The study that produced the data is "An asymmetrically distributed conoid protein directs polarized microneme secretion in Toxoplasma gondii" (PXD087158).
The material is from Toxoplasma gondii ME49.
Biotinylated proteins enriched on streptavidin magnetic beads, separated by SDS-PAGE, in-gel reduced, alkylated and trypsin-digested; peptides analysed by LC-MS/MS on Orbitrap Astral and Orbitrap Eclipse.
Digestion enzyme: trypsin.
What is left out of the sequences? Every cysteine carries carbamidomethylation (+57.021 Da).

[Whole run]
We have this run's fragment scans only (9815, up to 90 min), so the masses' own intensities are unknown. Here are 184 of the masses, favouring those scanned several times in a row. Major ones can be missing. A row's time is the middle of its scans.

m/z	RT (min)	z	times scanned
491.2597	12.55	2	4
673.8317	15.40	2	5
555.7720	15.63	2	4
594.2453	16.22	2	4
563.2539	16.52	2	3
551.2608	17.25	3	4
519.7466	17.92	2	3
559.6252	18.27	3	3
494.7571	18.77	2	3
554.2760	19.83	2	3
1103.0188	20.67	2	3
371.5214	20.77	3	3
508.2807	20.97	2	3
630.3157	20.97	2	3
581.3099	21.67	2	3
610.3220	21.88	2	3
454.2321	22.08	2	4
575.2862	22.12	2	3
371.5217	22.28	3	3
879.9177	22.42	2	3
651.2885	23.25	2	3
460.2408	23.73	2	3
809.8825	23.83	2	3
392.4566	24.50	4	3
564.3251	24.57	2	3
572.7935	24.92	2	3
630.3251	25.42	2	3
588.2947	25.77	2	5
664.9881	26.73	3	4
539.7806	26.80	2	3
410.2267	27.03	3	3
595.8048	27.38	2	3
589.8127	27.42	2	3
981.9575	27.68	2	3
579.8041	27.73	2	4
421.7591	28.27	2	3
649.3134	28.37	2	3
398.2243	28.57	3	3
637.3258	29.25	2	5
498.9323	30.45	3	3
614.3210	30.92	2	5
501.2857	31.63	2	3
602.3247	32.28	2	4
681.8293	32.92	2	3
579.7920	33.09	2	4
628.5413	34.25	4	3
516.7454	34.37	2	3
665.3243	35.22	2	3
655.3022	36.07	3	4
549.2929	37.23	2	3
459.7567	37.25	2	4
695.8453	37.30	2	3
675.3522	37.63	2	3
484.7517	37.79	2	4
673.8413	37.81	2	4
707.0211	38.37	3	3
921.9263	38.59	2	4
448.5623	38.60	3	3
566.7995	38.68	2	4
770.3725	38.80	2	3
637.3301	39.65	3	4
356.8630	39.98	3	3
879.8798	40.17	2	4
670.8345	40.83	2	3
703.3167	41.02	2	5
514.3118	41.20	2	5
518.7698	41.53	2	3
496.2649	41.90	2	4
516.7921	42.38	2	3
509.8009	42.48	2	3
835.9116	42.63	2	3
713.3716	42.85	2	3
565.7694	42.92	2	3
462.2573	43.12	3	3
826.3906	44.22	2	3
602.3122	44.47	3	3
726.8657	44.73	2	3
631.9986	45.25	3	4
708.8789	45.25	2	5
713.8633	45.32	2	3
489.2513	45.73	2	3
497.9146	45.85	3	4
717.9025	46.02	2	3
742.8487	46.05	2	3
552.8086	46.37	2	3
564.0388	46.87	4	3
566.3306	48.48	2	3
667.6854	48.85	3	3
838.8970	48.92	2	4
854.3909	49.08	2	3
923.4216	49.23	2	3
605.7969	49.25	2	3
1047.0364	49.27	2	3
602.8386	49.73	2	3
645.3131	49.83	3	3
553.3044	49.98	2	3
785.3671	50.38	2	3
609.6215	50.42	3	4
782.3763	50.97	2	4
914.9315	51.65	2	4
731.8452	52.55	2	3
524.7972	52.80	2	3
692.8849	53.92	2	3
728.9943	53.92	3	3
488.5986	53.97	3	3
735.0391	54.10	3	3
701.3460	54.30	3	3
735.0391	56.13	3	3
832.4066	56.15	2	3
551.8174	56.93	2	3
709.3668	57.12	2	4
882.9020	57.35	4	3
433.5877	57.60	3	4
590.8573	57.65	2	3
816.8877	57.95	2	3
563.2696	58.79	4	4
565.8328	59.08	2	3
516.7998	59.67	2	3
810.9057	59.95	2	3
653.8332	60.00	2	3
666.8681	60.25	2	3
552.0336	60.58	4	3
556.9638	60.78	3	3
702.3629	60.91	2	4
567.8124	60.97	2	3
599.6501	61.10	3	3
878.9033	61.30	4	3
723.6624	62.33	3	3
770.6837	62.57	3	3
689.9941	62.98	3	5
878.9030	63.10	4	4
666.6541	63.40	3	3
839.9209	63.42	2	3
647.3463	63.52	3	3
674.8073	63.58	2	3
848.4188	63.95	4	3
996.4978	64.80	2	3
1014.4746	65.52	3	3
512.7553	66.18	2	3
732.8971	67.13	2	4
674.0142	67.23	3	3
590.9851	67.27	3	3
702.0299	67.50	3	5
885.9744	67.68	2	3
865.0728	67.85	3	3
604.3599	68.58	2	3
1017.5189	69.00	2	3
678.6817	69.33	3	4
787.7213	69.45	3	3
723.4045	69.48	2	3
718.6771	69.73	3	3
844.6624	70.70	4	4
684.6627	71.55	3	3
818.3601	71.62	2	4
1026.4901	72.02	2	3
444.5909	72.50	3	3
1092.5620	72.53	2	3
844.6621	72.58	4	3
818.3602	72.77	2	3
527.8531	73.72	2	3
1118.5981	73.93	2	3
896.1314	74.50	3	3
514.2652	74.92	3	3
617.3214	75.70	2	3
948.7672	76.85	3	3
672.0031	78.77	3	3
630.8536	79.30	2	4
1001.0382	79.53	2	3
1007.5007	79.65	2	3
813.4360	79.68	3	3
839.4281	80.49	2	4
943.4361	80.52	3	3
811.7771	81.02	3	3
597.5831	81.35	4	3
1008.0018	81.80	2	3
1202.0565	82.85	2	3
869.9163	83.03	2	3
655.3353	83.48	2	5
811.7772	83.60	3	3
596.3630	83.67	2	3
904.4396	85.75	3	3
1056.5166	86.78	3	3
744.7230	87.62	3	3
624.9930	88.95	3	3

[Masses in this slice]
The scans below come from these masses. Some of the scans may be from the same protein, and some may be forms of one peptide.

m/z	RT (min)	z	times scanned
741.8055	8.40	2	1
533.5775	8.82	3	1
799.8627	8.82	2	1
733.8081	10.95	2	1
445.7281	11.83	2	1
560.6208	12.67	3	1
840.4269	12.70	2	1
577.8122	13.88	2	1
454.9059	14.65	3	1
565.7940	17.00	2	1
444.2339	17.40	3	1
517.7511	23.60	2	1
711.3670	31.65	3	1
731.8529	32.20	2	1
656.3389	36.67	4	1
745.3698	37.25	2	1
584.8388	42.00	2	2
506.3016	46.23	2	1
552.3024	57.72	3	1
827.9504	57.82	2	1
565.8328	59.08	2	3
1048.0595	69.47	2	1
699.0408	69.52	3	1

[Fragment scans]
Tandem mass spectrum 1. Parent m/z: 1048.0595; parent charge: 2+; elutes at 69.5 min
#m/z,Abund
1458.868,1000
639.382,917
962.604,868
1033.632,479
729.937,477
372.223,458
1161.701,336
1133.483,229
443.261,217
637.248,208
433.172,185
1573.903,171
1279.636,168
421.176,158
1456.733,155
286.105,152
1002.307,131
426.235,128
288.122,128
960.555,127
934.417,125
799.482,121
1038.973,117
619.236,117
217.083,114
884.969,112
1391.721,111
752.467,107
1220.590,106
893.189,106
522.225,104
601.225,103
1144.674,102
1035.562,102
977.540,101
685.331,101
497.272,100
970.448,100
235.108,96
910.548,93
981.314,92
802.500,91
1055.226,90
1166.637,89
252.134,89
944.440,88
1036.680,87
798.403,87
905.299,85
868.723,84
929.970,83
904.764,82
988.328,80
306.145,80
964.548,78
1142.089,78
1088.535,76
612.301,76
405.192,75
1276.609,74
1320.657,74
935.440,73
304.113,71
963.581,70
Ion assignments: y(3)+ +PQK (372.22); y(4)+ +A (443.26); y(6)+ +PV (639.38); y(7)+ +L (752.47); y(9)+ +PL (962.60); y(10)+ +A (1033.63); y(11)+ +Q (1161.70); y(14)+ +PSL (1458.87); y(14)++ (729.94); y(15)+ +D (1573.90); b(2)+ +SE (217.08); b(3)+ +S (304.11); b(5)+ +FA (522.23); b(6)+ +D (637.25); b(9)+ +PSL (934.42); b(14)+ (1456.73); y(4)-NH3+ (426.24); y(11)-NH3+ (1144.67); b(3)-H2O+ (286.11); b(4)-H2O+ (433.17); b(6)-H2O+ (619.24); internal SF (235.11); internal SFA (306.15); internal PSLQA (497.27)
Peptide: SESFADPSLQAPLLPVAPQK - 0.99
Source protein: Uncharacterized protein (TGME49_245560, S8G005)

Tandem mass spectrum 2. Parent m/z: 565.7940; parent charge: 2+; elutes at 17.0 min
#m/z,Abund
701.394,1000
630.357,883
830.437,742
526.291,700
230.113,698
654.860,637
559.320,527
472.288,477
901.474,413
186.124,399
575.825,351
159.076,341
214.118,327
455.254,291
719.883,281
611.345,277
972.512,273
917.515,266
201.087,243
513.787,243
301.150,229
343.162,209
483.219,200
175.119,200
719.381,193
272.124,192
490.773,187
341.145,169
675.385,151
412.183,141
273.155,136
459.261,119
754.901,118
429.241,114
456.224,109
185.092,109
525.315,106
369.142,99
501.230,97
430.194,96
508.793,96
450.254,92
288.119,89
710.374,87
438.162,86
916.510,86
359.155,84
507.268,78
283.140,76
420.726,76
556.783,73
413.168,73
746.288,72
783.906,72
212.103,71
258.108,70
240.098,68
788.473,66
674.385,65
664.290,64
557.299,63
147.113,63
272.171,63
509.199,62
Ion assignments: y(1)+ +R (175.12); y(4)+ +PSI (472.29); y(5)+ +S (559.32); y(6)+ +A (630.36); y(7)+ +A (701.39); y(8)+ +E (830.44); y(9)+ +A (901.47); y(10)+ +A (972.51); b(2)+ +SA (159.08); b(3)+ +A (230.11); b(4)+ +A (301.15); b(5)+ +E (430.19); b(6)+ +A (501.23); b(3)-H2O+ (212.10); b(4)-H2O+ (283.14); b(5)-H2O+ (412.18); b(6)-H2O+ (483.22); a(4)+ (273.16); p-H2O++ (556.78); internal SP (185.09); internal AE (201.09); internal AAA (214.12); internal AAE (272.12); internal AAAE (343.16); internal EAAS (359.16)
Peptide: SAAAEAASPSIR - 0.99
Source protein: Uncharacterized protein (TGME49_245560, S8G005)

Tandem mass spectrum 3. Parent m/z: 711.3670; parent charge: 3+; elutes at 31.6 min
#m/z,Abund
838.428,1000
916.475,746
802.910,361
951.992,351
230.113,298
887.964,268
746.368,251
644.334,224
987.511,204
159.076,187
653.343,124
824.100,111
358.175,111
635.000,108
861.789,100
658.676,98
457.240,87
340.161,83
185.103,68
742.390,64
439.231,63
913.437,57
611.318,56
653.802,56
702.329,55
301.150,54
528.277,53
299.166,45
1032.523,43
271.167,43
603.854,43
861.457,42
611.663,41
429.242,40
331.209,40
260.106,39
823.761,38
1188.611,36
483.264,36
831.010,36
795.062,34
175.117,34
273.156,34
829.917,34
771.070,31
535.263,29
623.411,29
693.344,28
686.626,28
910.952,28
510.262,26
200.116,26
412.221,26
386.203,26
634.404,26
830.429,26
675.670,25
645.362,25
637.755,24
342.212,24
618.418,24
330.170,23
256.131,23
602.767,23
Ion assignments: y(1)+ +R (175.12); y(3)+ +GV (331.21); y(6)+ +SPE (644.33); y(9)+ +PGD (913.44); y(14)++ (746.37); y(15)++ +L (802.91); y(16)++ +A (838.43); y(17)++ +V (887.96); y(18)++ +G (916.48); y(19)++ +A (951.99); y(19)+++ (635.00); y(20)++ +A (987.51); y(20)+++ (658.68); b(2)+ +SA (159.08); b(3)+ +A (230.11); b(4)+ +A (301.15); b(5)+ +G (358.18); b(6)+ +V (457.24); b(7)+ +A (528.28); y(13)-NH3++ (702.33); y(16)-NH3++ (829.92); b(5)-H2O+ (340.16); b(6)-H2O+ (439.23); b(7)-H2O+ (510.26); a(4)+ (273.16); a(6)+ (429.24)
Peptide: SAAAGVALADVHRPGDSPEGVR - 0.99
Source protein: Uncharacterized protein (TGME49_245560, S8G005)

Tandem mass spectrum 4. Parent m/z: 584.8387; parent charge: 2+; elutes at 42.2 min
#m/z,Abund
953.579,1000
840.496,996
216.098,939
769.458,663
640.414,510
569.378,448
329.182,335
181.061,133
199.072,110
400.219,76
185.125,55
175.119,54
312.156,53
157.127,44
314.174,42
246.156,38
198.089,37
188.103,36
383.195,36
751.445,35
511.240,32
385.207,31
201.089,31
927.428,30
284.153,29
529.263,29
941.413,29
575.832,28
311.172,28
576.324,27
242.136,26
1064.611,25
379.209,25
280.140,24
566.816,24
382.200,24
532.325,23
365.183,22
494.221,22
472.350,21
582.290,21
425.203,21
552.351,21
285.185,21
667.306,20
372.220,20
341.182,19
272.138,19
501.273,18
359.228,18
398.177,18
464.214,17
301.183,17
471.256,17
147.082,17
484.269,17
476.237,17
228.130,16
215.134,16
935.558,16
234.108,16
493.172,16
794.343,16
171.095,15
Ion assignments: y(1)+ +R (175.12); y(2)+ +A (246.16); y(5)+ +PLL (569.38); y(6)+ +A (640.41); y(7)+ +E (769.46); y(8)+ +A (840.50); y(9)+ +L (953.58); b(2)+ +SQ (216.10); b(3)+ +L (329.18); b(4)+ +A (400.22); b(5)+ +E (529.26); y(5)-NH3+ (552.35); y(7)-H2O+ (751.45); y(10)-NH3+ (1064.61); b(2)-H2O+ (198.09); b(2)-NH3+ (199.07); b(3)-H2O+ (311.17); b(3)-NH3+ (312.16); b(4)-NH3+ (383.20); b(6)-H2O+ (582.29); a(2)+ (188.10); p-H2O++ (575.83); p-NH3++ (576.32); internal AE (201.09); internal LAE (314.17); internal LAEA (385.21)
Peptide: SQLAEAPLLAR - 0.99
Source protein: Uncharacterized protein (TGME49_245560, S8G005)

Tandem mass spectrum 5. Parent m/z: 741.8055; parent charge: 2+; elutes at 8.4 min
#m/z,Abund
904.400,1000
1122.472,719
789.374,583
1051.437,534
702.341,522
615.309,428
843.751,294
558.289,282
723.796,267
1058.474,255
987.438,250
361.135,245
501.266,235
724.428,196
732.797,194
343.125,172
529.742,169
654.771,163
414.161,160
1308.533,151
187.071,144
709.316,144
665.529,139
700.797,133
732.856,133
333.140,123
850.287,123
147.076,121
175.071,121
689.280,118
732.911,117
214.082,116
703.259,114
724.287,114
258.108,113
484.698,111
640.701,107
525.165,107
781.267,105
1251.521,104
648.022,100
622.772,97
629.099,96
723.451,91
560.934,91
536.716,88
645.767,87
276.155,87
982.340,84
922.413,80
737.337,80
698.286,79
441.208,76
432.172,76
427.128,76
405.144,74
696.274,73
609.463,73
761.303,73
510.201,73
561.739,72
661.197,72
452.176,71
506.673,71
Ion assignments: y(2)+ +EK (276.16); y(4)+ +PQ (501.27); y(5)+ +G (558.29); y(6)+ +G (615.31); y(7)+ +S (702.34); y(8)+ +S (789.37); y(9)+ +D (904.40); y(10)+ +M(ox) (1051.44); y(11)+ +A (1122.47); y(11)++ (561.74); y(12)+ +E (1251.52); y(13)+ +G (1308.53); y(13)++ (654.77); y(14)++ +S (698.29); b(2)+ +SS (175.07); b(4)+ +GE (361.14); b(5)+ +A (432.17); b(8)+ +M(ox)DS (781.27); b(11)+ +SGG (982.34); y(10)-CH4SO+ (987.44); y(11)-CH4SO+ (1058.47); y(11)-CH4SO++ (529.74); y(13)-CH4SO++ (622.77); y(13)-H2O++ (645.77); y(14)-H2O++ (689.28); b(3)-H2O+ (214.08); b(4)-H2O+ (343.13); b(5)-H2O+ (414.16); b(9)-H2O+ (850.29); a(2)+ (147.08); a(4)+ (333.14); p-H2O++ (732.80); internal GE (187.07); internal QE (258.11); internal GEAM(ox) (405.14)
Peptide: SSGEAM(ox)DSSGGPQEK - 0.99
Source protein: Uncharacterized protein (TGME49_245560, S8G005)

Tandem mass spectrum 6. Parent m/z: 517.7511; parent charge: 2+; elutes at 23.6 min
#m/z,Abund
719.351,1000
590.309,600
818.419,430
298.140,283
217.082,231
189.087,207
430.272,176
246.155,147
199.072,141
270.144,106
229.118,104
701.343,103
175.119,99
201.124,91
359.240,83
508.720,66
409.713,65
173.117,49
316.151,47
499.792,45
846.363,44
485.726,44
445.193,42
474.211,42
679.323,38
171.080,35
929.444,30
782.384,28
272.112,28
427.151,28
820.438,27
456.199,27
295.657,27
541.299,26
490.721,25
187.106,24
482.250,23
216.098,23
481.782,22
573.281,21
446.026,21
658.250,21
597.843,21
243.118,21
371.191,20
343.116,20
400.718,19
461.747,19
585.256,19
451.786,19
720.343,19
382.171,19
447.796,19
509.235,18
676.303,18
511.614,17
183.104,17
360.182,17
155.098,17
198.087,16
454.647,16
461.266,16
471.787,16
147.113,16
Ion assignments: y(1)+ +R (175.12); y(2)+ +A (246.16); y(3)+ +I (359.24); y(4)+ +A (430.27); y(5)+ +C (590.31); y(5)++ (295.66); y(6)+ +E (719.35); y(6)++ (360.18); y(7)+ +V (818.42); y(7)++ (409.71); b(2)+ +DT (217.08); b(3)+ +V (316.15); b(4)+ +E (445.19); y(5)-NH3+ (573.28); y(6)-H2O+ (701.34); b(2)-H2O+ (199.07); b(3)-H2O+ (298.14); b(6)-H2O+ (658.25); a(2)+ (189.09); p-NH3++ (509.24); internal TV (201.12); internal VE (229.12)
Peptide: DTVECAIAR - 0.99
Source protein: Uncharacterized protein (TGME49_245560, S8G005)

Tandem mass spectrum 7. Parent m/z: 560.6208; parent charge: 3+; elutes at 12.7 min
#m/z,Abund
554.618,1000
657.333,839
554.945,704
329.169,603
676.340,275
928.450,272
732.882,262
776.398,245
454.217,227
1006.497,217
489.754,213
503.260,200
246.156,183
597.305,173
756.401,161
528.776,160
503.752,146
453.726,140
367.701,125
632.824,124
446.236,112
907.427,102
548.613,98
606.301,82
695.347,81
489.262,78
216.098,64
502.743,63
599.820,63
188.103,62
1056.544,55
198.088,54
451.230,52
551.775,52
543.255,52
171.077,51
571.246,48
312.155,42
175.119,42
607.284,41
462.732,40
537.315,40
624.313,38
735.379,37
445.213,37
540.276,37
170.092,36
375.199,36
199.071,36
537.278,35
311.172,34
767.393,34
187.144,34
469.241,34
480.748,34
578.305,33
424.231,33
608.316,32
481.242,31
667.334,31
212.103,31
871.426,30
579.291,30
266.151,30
Ion assignments: y(1)+ +R (175.12); y(2)+ +A (246.16); y(3)+ +E (375.20); y(3)++ (188.10); y(4)+ +A (446.24); y(6)+ +PN (657.33); y(6)++ (329.17); y(7)+ +V (756.40); y(8)+ +D (871.43); y(9)+ +G (928.45); y(10)+ +K (1056.54); y(10)++ (528.78); y(11)++ +H (597.31); y(12)++ +A (632.82); y(13)++ +S (676.34); y(13)+++ (451.23); y(14)++ +L (732.88); y(15)++ +S (776.40); b(2)+ +QS (216.10); b(6)+ (624.31); b(9)++ +KGD (462.73); y(5)-NH3+ (543.26); y(13)-H2O++ (667.33); y(15)-H2O++ (767.39); b(2)-H2O+ (198.09); b(2)-NH3+ (199.07); b(3)-H2O+ (311.17); b(3)-NH3+ (312.16); b(5)-H2O+ (469.24); b(6)-H2O+ (606.30); b(6)-NH3+ (607.28); b(7)-NH3+ (735.38); b(7)-H2O++ (367.70); b(9)-NH3+ (907.43); b(9)-H2O++ (453.73); b(9)-NH3++ (454.22); b(10)-NH3+ (1006.50); b(10)-H2O++ (503.26); b(10)-NH3++ (503.75); p-H2O+++ (554.62); p-NH3+++ (554.95); internal PN (212.10); internal SAHK (424.23)
Peptide: QSLSAHKGDVPNAEAR - 0.99
Source protein: Uncharacterized protein (TGME49_245560, S8G005)

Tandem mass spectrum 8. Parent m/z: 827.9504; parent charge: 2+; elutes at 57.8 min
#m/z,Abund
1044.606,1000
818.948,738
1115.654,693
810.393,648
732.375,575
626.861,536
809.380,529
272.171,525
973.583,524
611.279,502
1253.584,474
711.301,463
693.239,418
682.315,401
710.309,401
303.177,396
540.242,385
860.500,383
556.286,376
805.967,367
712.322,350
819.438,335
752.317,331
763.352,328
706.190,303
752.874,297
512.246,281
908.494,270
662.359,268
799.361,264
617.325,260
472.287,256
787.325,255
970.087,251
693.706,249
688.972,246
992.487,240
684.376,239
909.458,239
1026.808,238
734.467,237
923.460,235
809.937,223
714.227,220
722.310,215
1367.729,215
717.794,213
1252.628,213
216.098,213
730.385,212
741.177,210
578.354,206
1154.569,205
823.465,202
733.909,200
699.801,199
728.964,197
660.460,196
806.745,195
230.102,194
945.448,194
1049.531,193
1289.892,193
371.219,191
Ion assignments: y(2)+ +PR (272.17); y(4)+ +TV (472.29); y(7)+ +QFL (860.50); y(8)+ +L (973.58); y(10)+ +AA (1115.65); y(11)++ +H (626.86); y(12)+ +D (1367.73); y(12)++ (684.38); y(13)++ +V (733.91); b(5)+ (540.24); b(6)+ +A (611.28); b(7)+ +A (682.32); b(9)+ +LQ (923.46); b(14)-NH3++ (732.38); a(5)+ (512.25); p-H2O++ (818.95); p-NH3++ (819.44)
Peptide: TSVDHAALQFLTVPR - 0.99
Source protein: Uncharacterized protein (TGME49_245560, S8G005)

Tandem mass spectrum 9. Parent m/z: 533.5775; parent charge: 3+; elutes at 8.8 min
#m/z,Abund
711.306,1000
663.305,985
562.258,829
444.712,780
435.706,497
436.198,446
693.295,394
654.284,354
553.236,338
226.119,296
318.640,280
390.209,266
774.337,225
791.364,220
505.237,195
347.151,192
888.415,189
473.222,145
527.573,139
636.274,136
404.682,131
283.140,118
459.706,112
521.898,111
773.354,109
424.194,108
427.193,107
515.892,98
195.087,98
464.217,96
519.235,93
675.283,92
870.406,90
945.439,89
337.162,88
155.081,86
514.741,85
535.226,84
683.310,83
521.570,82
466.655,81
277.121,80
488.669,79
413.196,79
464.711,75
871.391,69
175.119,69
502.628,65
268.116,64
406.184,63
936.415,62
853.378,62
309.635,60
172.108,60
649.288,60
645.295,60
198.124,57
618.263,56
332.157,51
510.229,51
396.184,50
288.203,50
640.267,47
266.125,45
Ion assignments: y(1)+ +R (175.12); y(3)+ +SQ (390.21); y(4)+ +D (505.24); y(5)+ +G (562.26); y(6)+ +T (663.31); y(6)++ (332.16); y(7)+ +Q (791.36); y(7)++ (396.18); y(8)+ +P (888.42); y(8)++ (444.71); y(9)+ +G (945.44); y(9)++ (473.22); b(2)+ +HG (195.09); b(3)+ +A (266.13); b(4)+ +A (337.16); b(5)+ +S (424.19); b(6)+ +E (553.24); b(6)++ (277.12); b(7)+ +T (654.28); b(8)+ +G (711.31); b(9)++ +P (404.68); b(10)+ +Q (936.42); b(11)++ +T (519.24); y(6)-H2O+ (645.30); y(7)-H2O+ (773.35); y(7)-NH3+ (774.34); y(8)-H2O+ (870.41); y(8)-NH3+ (871.39); y(8)-H2O++ (435.71); y(8)-NH3++ (436.20); y(9)-H2O++ (464.22); y(9)-NH3++ (464.71); y(10)-H2O++ (514.74); b(5)-H2O+ (406.18); b(6)-H2O+ (535.23); b(6)-H2O++ (268.12); b(7)-H2O+ (636.27); b(7)-H2O++ (318.64); b(8)-H2O+ (693.30); b(8)-H2O++ (347.15); b(10)-H2O++ (459.71); b(11)-H2O++ (510.23); b(14)-NH3++ (640.27); a(8)+ (683.31); p-H2O+++ (527.57); internal GP (155.08); internal PQ-CO (198.12); internal PQ (226.12); internal GPQ (283.14)
Peptide: HGAASETGPQTGDSQR - 0.99
Source protein: Uncharacterized protein (TGME49_245560, S8G005)

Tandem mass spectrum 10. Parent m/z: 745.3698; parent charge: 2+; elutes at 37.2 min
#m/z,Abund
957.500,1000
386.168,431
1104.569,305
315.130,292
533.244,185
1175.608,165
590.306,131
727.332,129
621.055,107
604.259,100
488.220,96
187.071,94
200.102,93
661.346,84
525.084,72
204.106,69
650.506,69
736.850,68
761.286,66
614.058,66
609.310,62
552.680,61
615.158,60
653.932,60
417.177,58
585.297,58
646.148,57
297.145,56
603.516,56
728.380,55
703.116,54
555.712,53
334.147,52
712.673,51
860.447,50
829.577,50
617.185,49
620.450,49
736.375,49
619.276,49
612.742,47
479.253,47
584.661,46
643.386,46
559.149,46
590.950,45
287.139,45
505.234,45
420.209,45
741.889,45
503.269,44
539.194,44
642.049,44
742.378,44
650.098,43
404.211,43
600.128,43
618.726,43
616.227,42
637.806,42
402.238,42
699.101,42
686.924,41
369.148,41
Ion assignments: y(4)+ (420.21); y(7)+ +AGL (661.35); y(9)+ +AQ (860.45); y(10)+ +P (957.50); y(10)++ (479.25); y(11)+ +F (1104.57); y(12)+ +A (1175.61); b(2)+ +DA (187.07); b(3)+ +Q (315.13); b(4)+ +A (386.17); p-NH3++ (736.85); internal AQ (200.10)
Peptide: DAQAFPAQAGLGSEK - 0.99
Source protein: Uncharacterized protein (TGME49_245560, S8G005)

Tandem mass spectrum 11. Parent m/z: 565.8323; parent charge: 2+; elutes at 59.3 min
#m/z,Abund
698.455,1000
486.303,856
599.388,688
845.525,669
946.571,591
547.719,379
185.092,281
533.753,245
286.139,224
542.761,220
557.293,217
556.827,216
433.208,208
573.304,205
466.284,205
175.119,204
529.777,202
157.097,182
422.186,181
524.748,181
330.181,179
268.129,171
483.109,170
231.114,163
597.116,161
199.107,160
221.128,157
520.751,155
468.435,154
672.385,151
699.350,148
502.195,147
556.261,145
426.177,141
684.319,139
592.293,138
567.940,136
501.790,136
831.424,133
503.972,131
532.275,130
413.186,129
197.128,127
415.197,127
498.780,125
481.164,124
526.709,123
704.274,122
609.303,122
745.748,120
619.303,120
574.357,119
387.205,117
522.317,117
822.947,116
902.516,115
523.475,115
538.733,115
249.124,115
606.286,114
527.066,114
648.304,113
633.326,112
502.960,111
Ion assignments: y(1)+ +R (175.12); y(4)+ +PLT (486.30); y(5)+ +L (599.39); y(6)+ +V (698.46); y(7)+ +F (845.53); y(8)+ +T (946.57); y(9)++ +P (522.32); b(2)+ +SP (185.09); b(3)+ +T (286.14); b(4)+ +F (433.21); b(5)+ +V (532.28); b(3)-H2O+ (268.13); b(4)-H2O+ (415.20); a(2)+ (157.10); p-H2O++ (556.83); internal PT (199.11); internal TF-CO (221.13); internal TF-H2O (231.11); internal TF (249.12)
Peptide: SPTFVLPLTR - 0.99
Source protein: Uncharacterized protein (TGME49_245560, S8G005)

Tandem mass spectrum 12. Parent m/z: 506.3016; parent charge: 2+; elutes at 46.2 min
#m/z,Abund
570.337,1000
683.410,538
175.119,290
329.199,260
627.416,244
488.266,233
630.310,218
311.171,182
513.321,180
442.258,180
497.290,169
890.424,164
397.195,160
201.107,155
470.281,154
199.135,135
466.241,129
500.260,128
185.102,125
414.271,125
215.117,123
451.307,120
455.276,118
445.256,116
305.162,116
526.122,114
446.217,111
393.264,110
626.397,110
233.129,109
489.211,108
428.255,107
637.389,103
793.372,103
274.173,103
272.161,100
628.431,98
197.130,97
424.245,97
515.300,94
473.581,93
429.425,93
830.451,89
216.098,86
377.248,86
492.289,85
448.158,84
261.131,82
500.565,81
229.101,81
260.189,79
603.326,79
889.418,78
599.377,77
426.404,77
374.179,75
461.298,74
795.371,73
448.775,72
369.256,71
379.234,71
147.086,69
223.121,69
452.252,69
Ion assignments: y(1)+ +R (175.12); y(5)+ (513.32); y(6)+ +G (570.34); b(3)+ +GAS (216.10); b(8)+ (683.41); y(2)-NH3+ (215.12); b(4)-H2O+ (311.17); p-H2O++ (497.29); internal ASL (272.16)
Peptide: GASLLGAIPGR - 0.99
Source protein: Uncharacterized protein (TGME49_245560, S8G005)

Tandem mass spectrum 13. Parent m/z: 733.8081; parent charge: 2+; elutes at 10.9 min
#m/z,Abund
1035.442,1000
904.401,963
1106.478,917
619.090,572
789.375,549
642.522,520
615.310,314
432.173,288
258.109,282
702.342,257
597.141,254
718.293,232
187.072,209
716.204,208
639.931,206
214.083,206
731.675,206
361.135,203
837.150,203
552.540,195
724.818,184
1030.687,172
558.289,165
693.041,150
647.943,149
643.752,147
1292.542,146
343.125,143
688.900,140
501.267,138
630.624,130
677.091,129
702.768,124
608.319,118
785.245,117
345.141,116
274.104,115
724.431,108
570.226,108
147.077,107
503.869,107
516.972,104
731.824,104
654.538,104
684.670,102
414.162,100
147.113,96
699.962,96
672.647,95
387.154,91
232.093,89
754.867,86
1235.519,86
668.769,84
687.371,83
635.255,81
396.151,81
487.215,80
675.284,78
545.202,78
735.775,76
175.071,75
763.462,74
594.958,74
Compared with scan 5, this peptide measures about 15.99 Da lighter. The peaks in common include that scan's b(4)+, b(5)+, y(4)+, y(5)+, y(6)+, y(7)+, y(8)+ and y(9)+. Shifted by that mass: that scan's y(10)+ to 1035.44, y(11)+ to 1106.48, y(12)+ to 1235.52, y(13)+ to 1292.54.
Ion assignments: y(1)+ +K (147.11); y(4)+ +PQE (501.27); y(5)+ +G (558.29); y(6)+ +G (615.31); y(7)+ +S (702.34); y(8)+ +S (789.38); y(9)+ +D (904.40); y(10)+ +M (1035.44); y(11)+ +A (1106.48); y(12)+ +E (1235.52); y(13)+ +G (1292.54); b(2)+ +SS (175.07); b(3)+ +G (232.09); b(4)+ +E (361.14); b(5)+ +A (432.17); b(3)-H2O+ (214.08); b(4)-H2O+ (343.13); b(5)-H2O+ (414.16); b(6)-H2O+ (545.20); a(2)+ (147.08); internal GE (187.07); internal QE (258.11); internal SGE (274.10); internal SGEA (345.14)
Peptide: SSGEAMDSSGGPQEK - 0.99
Source protein: Uncharacterized protein (TGME49_245560, S8G005)

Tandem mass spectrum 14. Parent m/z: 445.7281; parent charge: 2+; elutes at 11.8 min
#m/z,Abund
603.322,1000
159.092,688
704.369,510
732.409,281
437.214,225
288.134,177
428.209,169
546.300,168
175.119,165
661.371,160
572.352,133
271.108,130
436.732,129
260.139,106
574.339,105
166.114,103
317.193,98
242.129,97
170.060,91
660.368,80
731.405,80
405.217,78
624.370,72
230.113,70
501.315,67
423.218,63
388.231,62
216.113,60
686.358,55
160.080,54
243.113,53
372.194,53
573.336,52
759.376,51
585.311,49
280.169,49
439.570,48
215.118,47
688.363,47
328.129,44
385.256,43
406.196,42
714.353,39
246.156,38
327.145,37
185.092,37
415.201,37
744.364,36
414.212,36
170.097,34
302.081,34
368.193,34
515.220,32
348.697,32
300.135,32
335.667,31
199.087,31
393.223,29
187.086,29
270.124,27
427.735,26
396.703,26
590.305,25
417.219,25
Ion assignments: y(1)+ +R (175.12); y(2)+ +A (246.16); y(3)+ +A (317.19); y(4)+ +A (388.23); y(6)+ +TG (546.30); y(7)+ +G (603.32); y(8)+ +T (704.37); b(2)+ +WT (288.13); y(7)-H2O+ (585.31); y(8)-H2O+ (686.36); b(2)-H2O+ (270.12); b(3)-H2O+ (327.15); a(2)+ (260.14); p-NH3++ (437.21); internal TGA (230.11); imm. W (159.09)
Peptide: WTGTGAAAR - 0.99
Source protein: Uncharacterized protein (TGME49_245560, S8G005)

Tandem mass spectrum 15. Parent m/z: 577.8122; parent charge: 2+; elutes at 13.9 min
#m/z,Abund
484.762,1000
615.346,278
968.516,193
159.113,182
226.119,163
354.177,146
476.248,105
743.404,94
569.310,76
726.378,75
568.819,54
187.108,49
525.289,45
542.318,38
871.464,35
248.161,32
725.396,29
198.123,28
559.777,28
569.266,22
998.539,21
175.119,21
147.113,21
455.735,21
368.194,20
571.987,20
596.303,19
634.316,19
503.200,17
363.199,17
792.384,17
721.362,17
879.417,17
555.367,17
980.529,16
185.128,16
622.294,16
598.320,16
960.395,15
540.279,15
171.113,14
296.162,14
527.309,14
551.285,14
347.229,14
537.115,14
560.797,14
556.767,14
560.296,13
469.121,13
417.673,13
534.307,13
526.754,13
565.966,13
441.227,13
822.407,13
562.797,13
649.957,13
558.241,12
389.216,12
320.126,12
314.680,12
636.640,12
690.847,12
Ion assignments: y(1)+ +K (147.11); y(2)+ +T (248.16); y(3)+ +V (347.23); y(6)+ +PGN (615.35); y(7)+ +Q (743.40); y(8)+ +Q (871.46); y(9)+ +P (968.52); y(9)++ (484.76); b(2)+ +SV (187.11); b(5)+ +PQQ (540.28); y(6)-NH3+ (598.32); y(7)-H2O+ (725.40); y(7)-NH3+ (726.38); y(7)-H2O++ (363.20); y(9)-NH3++ (476.25); y(10)-H2O++ (525.29); a(2)+ (159.11); internal PQ-CO (198.12); internal PQ (226.12); internal PQQ (354.18); internal PGNV (368.19); internal PQQPGN (622.29)
Peptide: SVPQQPGNVTK - 0.99
Source protein: Uncharacterized protein (TGME49_245560, S8G005)

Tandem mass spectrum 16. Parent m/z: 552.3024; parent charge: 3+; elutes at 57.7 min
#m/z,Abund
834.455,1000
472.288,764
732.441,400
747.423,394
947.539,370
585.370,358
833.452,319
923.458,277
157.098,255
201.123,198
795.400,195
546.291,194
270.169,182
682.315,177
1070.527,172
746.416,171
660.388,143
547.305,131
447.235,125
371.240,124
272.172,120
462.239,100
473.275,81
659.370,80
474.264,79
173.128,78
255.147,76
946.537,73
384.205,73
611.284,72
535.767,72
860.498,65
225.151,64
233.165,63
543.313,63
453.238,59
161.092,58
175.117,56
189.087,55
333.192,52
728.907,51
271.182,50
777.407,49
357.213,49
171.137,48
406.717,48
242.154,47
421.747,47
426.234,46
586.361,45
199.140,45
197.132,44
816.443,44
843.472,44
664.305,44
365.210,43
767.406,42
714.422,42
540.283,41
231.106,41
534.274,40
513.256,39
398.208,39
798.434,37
Same neutral mass as scan 8, at another charge and at about the same time. Recurring here: that scan's b(6)+, b(7)+, b(9)+, y(2)+, y(4)+ and y(7)+.
Ion assignments: y(1)+ +R (175.12); y(2)+ +P (272.17); y(3)+ +V (371.24); y(4)+ +T (472.29); y(5)+ +L (585.37); y(6)+ +F (732.44); y(7)+ +Q (860.50); b(2)+ +TS (189.09); b(6)+ (611.28); b(7)+ +A (682.32); b(8)+ +L (795.40); b(9)+ +Q (923.46); b(10)+ +F (1070.53); b(10)++ (535.77); y(2)-NH3+ (255.15); y(7)-NH3+ (843.47); y(7)-H2O++ (421.75); b(7)-H2O+ (664.31); a(2)+ (161.09); a(8)+ (767.41); internal TV-CO (173.13); internal TV (201.12)
Peptide: TSVDHAALQFLTVPR - 0.99
Source protein: Uncharacterized protein (TGME49_245560, S8G005)
Likely co-fragmented peptide: GVISSIVNWK, 2+, precursor 551.82. Ions: b(2)+ (157.10); y(2)+ (333.19); b(4)+ (357.21); y(3)+ (447.24); y(6)+ (746.42); y(7)+ (833.45); y(8)+ (946.54)

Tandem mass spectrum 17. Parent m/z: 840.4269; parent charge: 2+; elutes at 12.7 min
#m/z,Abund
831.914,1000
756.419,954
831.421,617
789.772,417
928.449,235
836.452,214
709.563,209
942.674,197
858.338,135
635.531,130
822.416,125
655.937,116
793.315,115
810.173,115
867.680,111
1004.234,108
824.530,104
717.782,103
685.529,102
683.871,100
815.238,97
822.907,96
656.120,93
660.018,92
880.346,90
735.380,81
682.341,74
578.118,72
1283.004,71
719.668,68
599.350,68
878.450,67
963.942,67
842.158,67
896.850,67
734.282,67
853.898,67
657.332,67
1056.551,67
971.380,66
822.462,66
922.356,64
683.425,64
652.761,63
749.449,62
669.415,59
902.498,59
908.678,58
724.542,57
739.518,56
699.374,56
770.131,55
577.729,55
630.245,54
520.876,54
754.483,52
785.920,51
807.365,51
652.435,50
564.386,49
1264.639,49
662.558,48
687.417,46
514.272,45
The same neutral mass as scan 7, in a different charge state and at about the same time. The peaks in common include scan 7's y(6)+, y(9)+ and y(10)+.
Ion assignments: y(6)+ (657.33); y(9)+ +GDV (928.45); y(10)+ +K (1056.55); y(12)+ +AH (1264.64); b(7)-NH3+ (735.38); p-H2O++ (831.42); p-NH3++ (831.91)
Peptide: QSLSAHKGDVPNAEAR - 0.90
Source protein: Uncharacterized protein (TGME49_245560, S8G005)

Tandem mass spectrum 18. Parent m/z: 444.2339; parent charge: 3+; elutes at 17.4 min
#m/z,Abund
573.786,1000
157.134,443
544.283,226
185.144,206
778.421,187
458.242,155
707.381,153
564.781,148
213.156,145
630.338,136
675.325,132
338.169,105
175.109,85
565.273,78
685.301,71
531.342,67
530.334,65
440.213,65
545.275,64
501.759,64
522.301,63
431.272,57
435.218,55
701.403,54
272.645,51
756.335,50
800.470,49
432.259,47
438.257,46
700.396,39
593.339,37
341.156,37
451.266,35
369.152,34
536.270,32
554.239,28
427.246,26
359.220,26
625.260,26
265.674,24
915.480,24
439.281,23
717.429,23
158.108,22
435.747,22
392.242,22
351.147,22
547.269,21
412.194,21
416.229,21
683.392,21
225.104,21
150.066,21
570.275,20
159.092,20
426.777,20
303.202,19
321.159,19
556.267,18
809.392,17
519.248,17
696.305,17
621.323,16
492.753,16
Ion assignments: y(3)+ +LYR (451.27); y(4)+ +A (522.30); y(5)+ +A (593.34); y(6)+ +N (707.38); y(7)+ +A (778.42); y(8)+ +H (915.48); y(8)++ (458.24); y(9)++ +S (501.76); y(10)++ +S (545.28); y(11)++ +G (573.79); b(9)+ (809.39); y(2)-NH3+ (321.16); y(9)-H2O++ (492.75); y(10)-H2O++ (536.27); y(11)-H2O++ (564.78); y(11)-NH3++ (565.27); y(12)-H2O++ (621.32); b(12)-NH3++ (570.28); a(2)+ (157.13); internal GSSH (369.15)
Peptide: ALGSSHANAALYR - 0.99
Source protein: Uncharacterized protein (TGME49_245560, S8G005)

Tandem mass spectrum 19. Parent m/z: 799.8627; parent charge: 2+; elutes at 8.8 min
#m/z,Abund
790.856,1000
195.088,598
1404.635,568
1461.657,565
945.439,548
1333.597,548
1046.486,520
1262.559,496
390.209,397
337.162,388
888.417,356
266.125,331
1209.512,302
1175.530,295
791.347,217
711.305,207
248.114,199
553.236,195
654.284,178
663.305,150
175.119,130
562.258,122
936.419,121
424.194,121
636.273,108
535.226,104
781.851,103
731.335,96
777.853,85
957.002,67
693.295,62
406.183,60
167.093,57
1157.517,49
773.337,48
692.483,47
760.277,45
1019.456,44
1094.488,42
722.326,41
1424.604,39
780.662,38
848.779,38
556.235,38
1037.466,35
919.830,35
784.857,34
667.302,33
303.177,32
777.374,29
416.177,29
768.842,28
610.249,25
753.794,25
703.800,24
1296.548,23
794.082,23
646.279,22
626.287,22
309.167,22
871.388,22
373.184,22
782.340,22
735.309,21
Same neutral mass as scan 9, at another charge and at about the same time. Recurring here: that scan's b(8)+, b(10)+, y(1)+, y(3)+, y(5)+, y(6)+, y(8)+ and y(9)+.
Ion assignments: y(1)+ +R (175.12); y(2)+ +Q (303.18); y(3)+ +S (390.21); y(5)+ +GD (562.26); y(6)+ +T (663.31); y(8)+ +PQ (888.42); y(9)+ +G (945.44); y(10)+ +T (1046.49); y(11)+ +E (1175.53); y(12)+ +S (1262.56); y(13)+ +A (1333.60); y(13)++ (667.30); y(14)+ +A (1404.64); y(15)+ +G (1461.66); y(15)++ (731.34); b(2)+ +HG (195.09); b(3)+ +A (266.13); b(4)+ +A (337.16); b(5)+ +S (424.19); b(6)+ +E (553.24); b(7)+ +T (654.28); b(8)+ +G (711.31); b(10)+ +PQ (936.42); b(11)+ +T (1037.47); b(12)+ +G (1094.49); b(13)+ +D (1209.51); b(14)+ +S (1296.55); b(15)+ +Q (1424.60); y(3)-NH3+ (373.18); y(6)-NH3+ (646.28); y(8)-NH3+ (871.39); y(11)-H2O+ (1157.52); y(15)-H2O++ (722.33); b(3)-H2O+ (248.11); b(5)-H2O+ (406.18); b(6)-H2O+ (535.23); b(7)-H2O+ (636.27); b(8)-H2O+ (693.30); b(11)-H2O+ (1019.46); b(15)-H2O++ (703.80); a(2)+ (167.09); a(4)+ (309.17); a(7)+ (626.29); p-H2O++ (790.86); p-NH3++ (791.35)
Peptide: HGAASETGPQTGDSQR - 0.99
Source protein: Uncharacterized protein (TGME49_245560, S8G005)

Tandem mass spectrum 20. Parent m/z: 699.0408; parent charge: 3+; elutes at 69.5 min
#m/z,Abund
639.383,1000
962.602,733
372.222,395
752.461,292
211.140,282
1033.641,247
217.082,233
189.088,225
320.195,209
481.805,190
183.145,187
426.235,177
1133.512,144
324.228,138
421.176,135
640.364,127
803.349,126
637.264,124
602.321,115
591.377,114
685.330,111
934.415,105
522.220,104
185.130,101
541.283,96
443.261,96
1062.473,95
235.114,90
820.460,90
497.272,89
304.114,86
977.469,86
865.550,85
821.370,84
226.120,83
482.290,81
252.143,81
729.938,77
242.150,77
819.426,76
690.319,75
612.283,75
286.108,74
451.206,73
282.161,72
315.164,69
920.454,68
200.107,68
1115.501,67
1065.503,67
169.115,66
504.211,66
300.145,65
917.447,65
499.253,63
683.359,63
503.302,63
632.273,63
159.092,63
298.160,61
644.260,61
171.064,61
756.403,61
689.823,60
Same neutral mass as scan 1, in a different charge state and at about the same time. Shared peaks include that scan's b(9)+, y(3)+, y(4)+, y(6)+, y(7)+, y(9)+, y(10)+ and y(14)++.
Ion assignments: y(3)+ +PQK (372.22); y(4)+ +A (443.26); y(6)+ +PV (639.38); y(6)++ (320.20); y(7)+ +L (752.46); y(8)+ +L (865.55); y(9)+ +P (962.60); y(9)++ (481.81); y(10)+ +A (1033.64); y(14)++ (729.94); b(2)+ +SE (217.08); b(3)+ +S (304.11); b(5)+ +FA (522.22); b(9)+ (934.42); b(10)+ +Q (1062.47); b(11)+ +A (1133.51); y(4)-NH3+ (426.24); b(5)-H2O+ (504.21); b(11)-H2O+ (1115.50); a(2)+ (189.09); internal PQ (226.12); internal LQ (242.15); internal PLL (324.23); internal PSLQA (497.27)
Peptide: SESFADPSLQAPLLPVAPQK - 0.99
Source protein: Uncharacterized protein (TGME49_245560, S8G005)

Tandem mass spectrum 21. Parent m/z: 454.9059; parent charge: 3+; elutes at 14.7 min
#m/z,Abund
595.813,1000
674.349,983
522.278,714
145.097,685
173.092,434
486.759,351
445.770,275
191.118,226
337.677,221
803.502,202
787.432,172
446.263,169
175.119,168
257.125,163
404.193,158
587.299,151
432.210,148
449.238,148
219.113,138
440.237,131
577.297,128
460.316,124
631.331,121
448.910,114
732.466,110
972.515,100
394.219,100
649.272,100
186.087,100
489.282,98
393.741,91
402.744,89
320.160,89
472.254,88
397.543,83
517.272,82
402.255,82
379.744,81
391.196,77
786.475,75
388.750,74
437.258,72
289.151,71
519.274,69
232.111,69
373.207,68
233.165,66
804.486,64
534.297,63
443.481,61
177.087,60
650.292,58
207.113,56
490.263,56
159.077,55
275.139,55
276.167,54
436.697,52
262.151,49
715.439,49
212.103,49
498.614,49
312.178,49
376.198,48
Ion assignments: y(1)+ +R (175.12); y(2)+ +H (312.18); y(3)+ +Q (440.24); y(4)+ +H (577.30); y(4)++ (289.15); y(5)+ +P (674.35); y(5)++ (337.68); y(6)+ +L (787.43); y(6)++ (394.22); y(8)+ +GQ (972.52); y(8)++ (486.76); y(9)++ +A (522.28); y(10)++ +F (595.81); y(10)+++ (397.54); y(11)++ +A (631.33); b(2)+ +TA (173.09); b(3)+ +F (320.16); b(4)+ +A (391.20); y(10)-NH3++ (587.30); a(2)+ (145.10); internal GQ (186.09); internal AF-CO (191.12); internal AF (219.11); internal AGQ (257.13); internal FAGQ (404.19)
Peptide: TAFAGQLPHQHR - 0.99
Source protein: Uncharacterized protein (TGME49_245560, S8G005)

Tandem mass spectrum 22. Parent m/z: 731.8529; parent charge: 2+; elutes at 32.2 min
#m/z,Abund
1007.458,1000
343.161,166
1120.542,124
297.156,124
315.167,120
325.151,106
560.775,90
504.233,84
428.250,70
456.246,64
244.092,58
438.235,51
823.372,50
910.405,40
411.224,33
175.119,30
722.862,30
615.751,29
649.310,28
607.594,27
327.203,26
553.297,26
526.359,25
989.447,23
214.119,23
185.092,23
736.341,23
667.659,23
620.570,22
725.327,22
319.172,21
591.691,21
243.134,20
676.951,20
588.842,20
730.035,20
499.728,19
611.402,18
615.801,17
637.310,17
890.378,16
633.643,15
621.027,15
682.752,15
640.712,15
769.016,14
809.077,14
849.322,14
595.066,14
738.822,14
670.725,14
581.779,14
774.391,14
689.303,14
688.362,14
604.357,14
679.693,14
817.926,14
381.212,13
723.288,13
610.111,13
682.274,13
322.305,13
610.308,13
Ion assignments: y(1)+ +R (175.12); y(3)+ +SG (319.17); y(6)+ +GCL (649.31); y(7)+ +S (736.34); y(8)+ +S (823.37); y(9)+ +S (910.41); y(10)+ +P (1007.46); y(10)++ (504.23); y(11)+ +L (1120.54); y(11)++ (560.78); y(12)++ +V (610.31); b(3)+ +EGG (244.09); b(4)+ +V (343.16); b(5)+ +L (456.25); b(6)+ +P (553.30); y(10)-H2O+ (989.45); b(4)-H2O+ (325.15); b(5)-H2O+ (438.24); a(4)+ (315.17); a(5)+ (428.25); internal PS (185.09); internal GGV (214.12); internal GGVL (327.20)
Peptide: EGGVLPSSSGCLSGR - 0.99
Source protein: Uncharacterized protein (TGME49_245560, S8G005)

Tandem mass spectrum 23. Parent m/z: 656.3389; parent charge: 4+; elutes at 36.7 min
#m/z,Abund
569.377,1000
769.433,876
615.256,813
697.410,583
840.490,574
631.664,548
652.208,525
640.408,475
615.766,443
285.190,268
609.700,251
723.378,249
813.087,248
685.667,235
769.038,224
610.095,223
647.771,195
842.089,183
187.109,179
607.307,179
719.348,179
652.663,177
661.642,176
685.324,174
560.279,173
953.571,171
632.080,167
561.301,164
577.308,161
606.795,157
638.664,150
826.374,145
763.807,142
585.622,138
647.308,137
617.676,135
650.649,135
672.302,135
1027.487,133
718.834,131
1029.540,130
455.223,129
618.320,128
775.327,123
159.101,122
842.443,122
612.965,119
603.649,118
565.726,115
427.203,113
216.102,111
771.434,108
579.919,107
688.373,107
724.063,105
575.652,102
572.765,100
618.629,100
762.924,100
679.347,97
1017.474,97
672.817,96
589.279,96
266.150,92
Against scan 4, the neutral mass is about 1453.66 Da heavier. Recurring here: that scan's y(5)+, y(6)+, y(8)+ and y(9)+.
Ion assignments: y(5)+ (569.38); y(5)++ (285.19); y(6)+ +A (640.41); y(8)+ +AE (840.49); y(9)+ +L (953.57); y(13)++ (697.41); y(17)+++ (617.68); y(20)+++ +STE (723.38); b(2)+ +VS (187.11); b(11)++ (615.26); b(17)+++ (618.63); b(18)+++ +E (661.64); b(19)++ +A (1027.49); b(19)+++ (685.32); b(13)-H2O++ (718.83); b(15)-H2O++ (826.37)
Peptide: VSMHSTEGREDPKSQLAEAPLLAR - 0.90
Source protein: Uncharacterized protein (TGME49_245560, S8G005)

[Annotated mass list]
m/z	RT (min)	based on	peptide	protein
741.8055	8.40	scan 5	SSGEAM(ox)DSSGGPQEK	Uncharacterized protein (S8G005)
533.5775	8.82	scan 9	HGAASETGPQTGDSQR	Uncharacterized protein (S8G005)
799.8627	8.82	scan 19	HGAASETGPQTGDSQR	Uncharacterized protein (S8G005)
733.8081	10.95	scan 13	SSGEAMDSSGGPQEK	Uncharacterized protein (S8G005)
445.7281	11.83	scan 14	WTGTGAAAR	Uncharacterized protein (S8G005)
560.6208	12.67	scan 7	QSLSAHKGDVPNAEAR	Uncharacterized protein (S8G005)
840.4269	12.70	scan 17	QSLSAHKGDVPNAEAR	Uncharacterized protein (S8G005)
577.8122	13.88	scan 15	SVPQQPGNVTK	Uncharacterized protein (S8G005)
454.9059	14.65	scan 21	TAFAGQLPHQHR	Uncharacterized protein (S8G005)
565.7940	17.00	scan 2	SAAAEAASPSIR	Uncharacterized protein (S8G005)
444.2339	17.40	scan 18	ALGSSHANAALYR	Uncharacterized protein (S8G005)
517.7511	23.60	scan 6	DTVECAIAR	Uncharacterized protein (S8G005)
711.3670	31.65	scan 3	SAAAGVALADVHRPGDSPEGVR	Uncharacterized protein (S8G005)
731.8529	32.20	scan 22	EGGVLPSSSGCLSGR	Uncharacterized protein (S8G005)
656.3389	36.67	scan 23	VSMHSTEGREDPKSQLAEAPLLAR	Uncharacterized protein (S8G005)
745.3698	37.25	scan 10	DAQAFPAQAGLGSEK	Uncharacterized protein (S8G005)
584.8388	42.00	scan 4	SQLAEAPLLAR	Uncharacterized protein (S8G005)
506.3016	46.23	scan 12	GASLLGAIPGR	Uncharacterized protein (S8G005)
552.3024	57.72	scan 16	TSVDHAALQFLTVPR	Uncharacterized protein (S8G005)
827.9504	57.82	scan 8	TSVDHAALQFLTVPR	Uncharacterized protein (S8G005)
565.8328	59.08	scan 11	SPTFVLPLTR	Uncharacterized protein (S8G005)
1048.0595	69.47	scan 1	SESFADPSLQAPLLPVAPQK	Uncharacterized protein (S8G005)
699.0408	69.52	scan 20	SESFADPSLQAPLLPVAPQK	Uncharacterized protein (S8G005)

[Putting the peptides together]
- Scans 1, 2, 3, 4, 5, 6, 7, 8, 9, 10, 11, 12, 13, 14, 15, 16, 17, 18, 19, 20, 21, 22 and 23: 18 peptides of Uncharacterized protein (TGME49_245560, S8G005). These scans cover residues 580-591, 675-685, 732-746, 751-762, 832-856, 886-898, 924-938, 947-955, 971-994, 1002-1034, 1045-1080, 1083-1098 and 1127-1150 of its 2147 residues.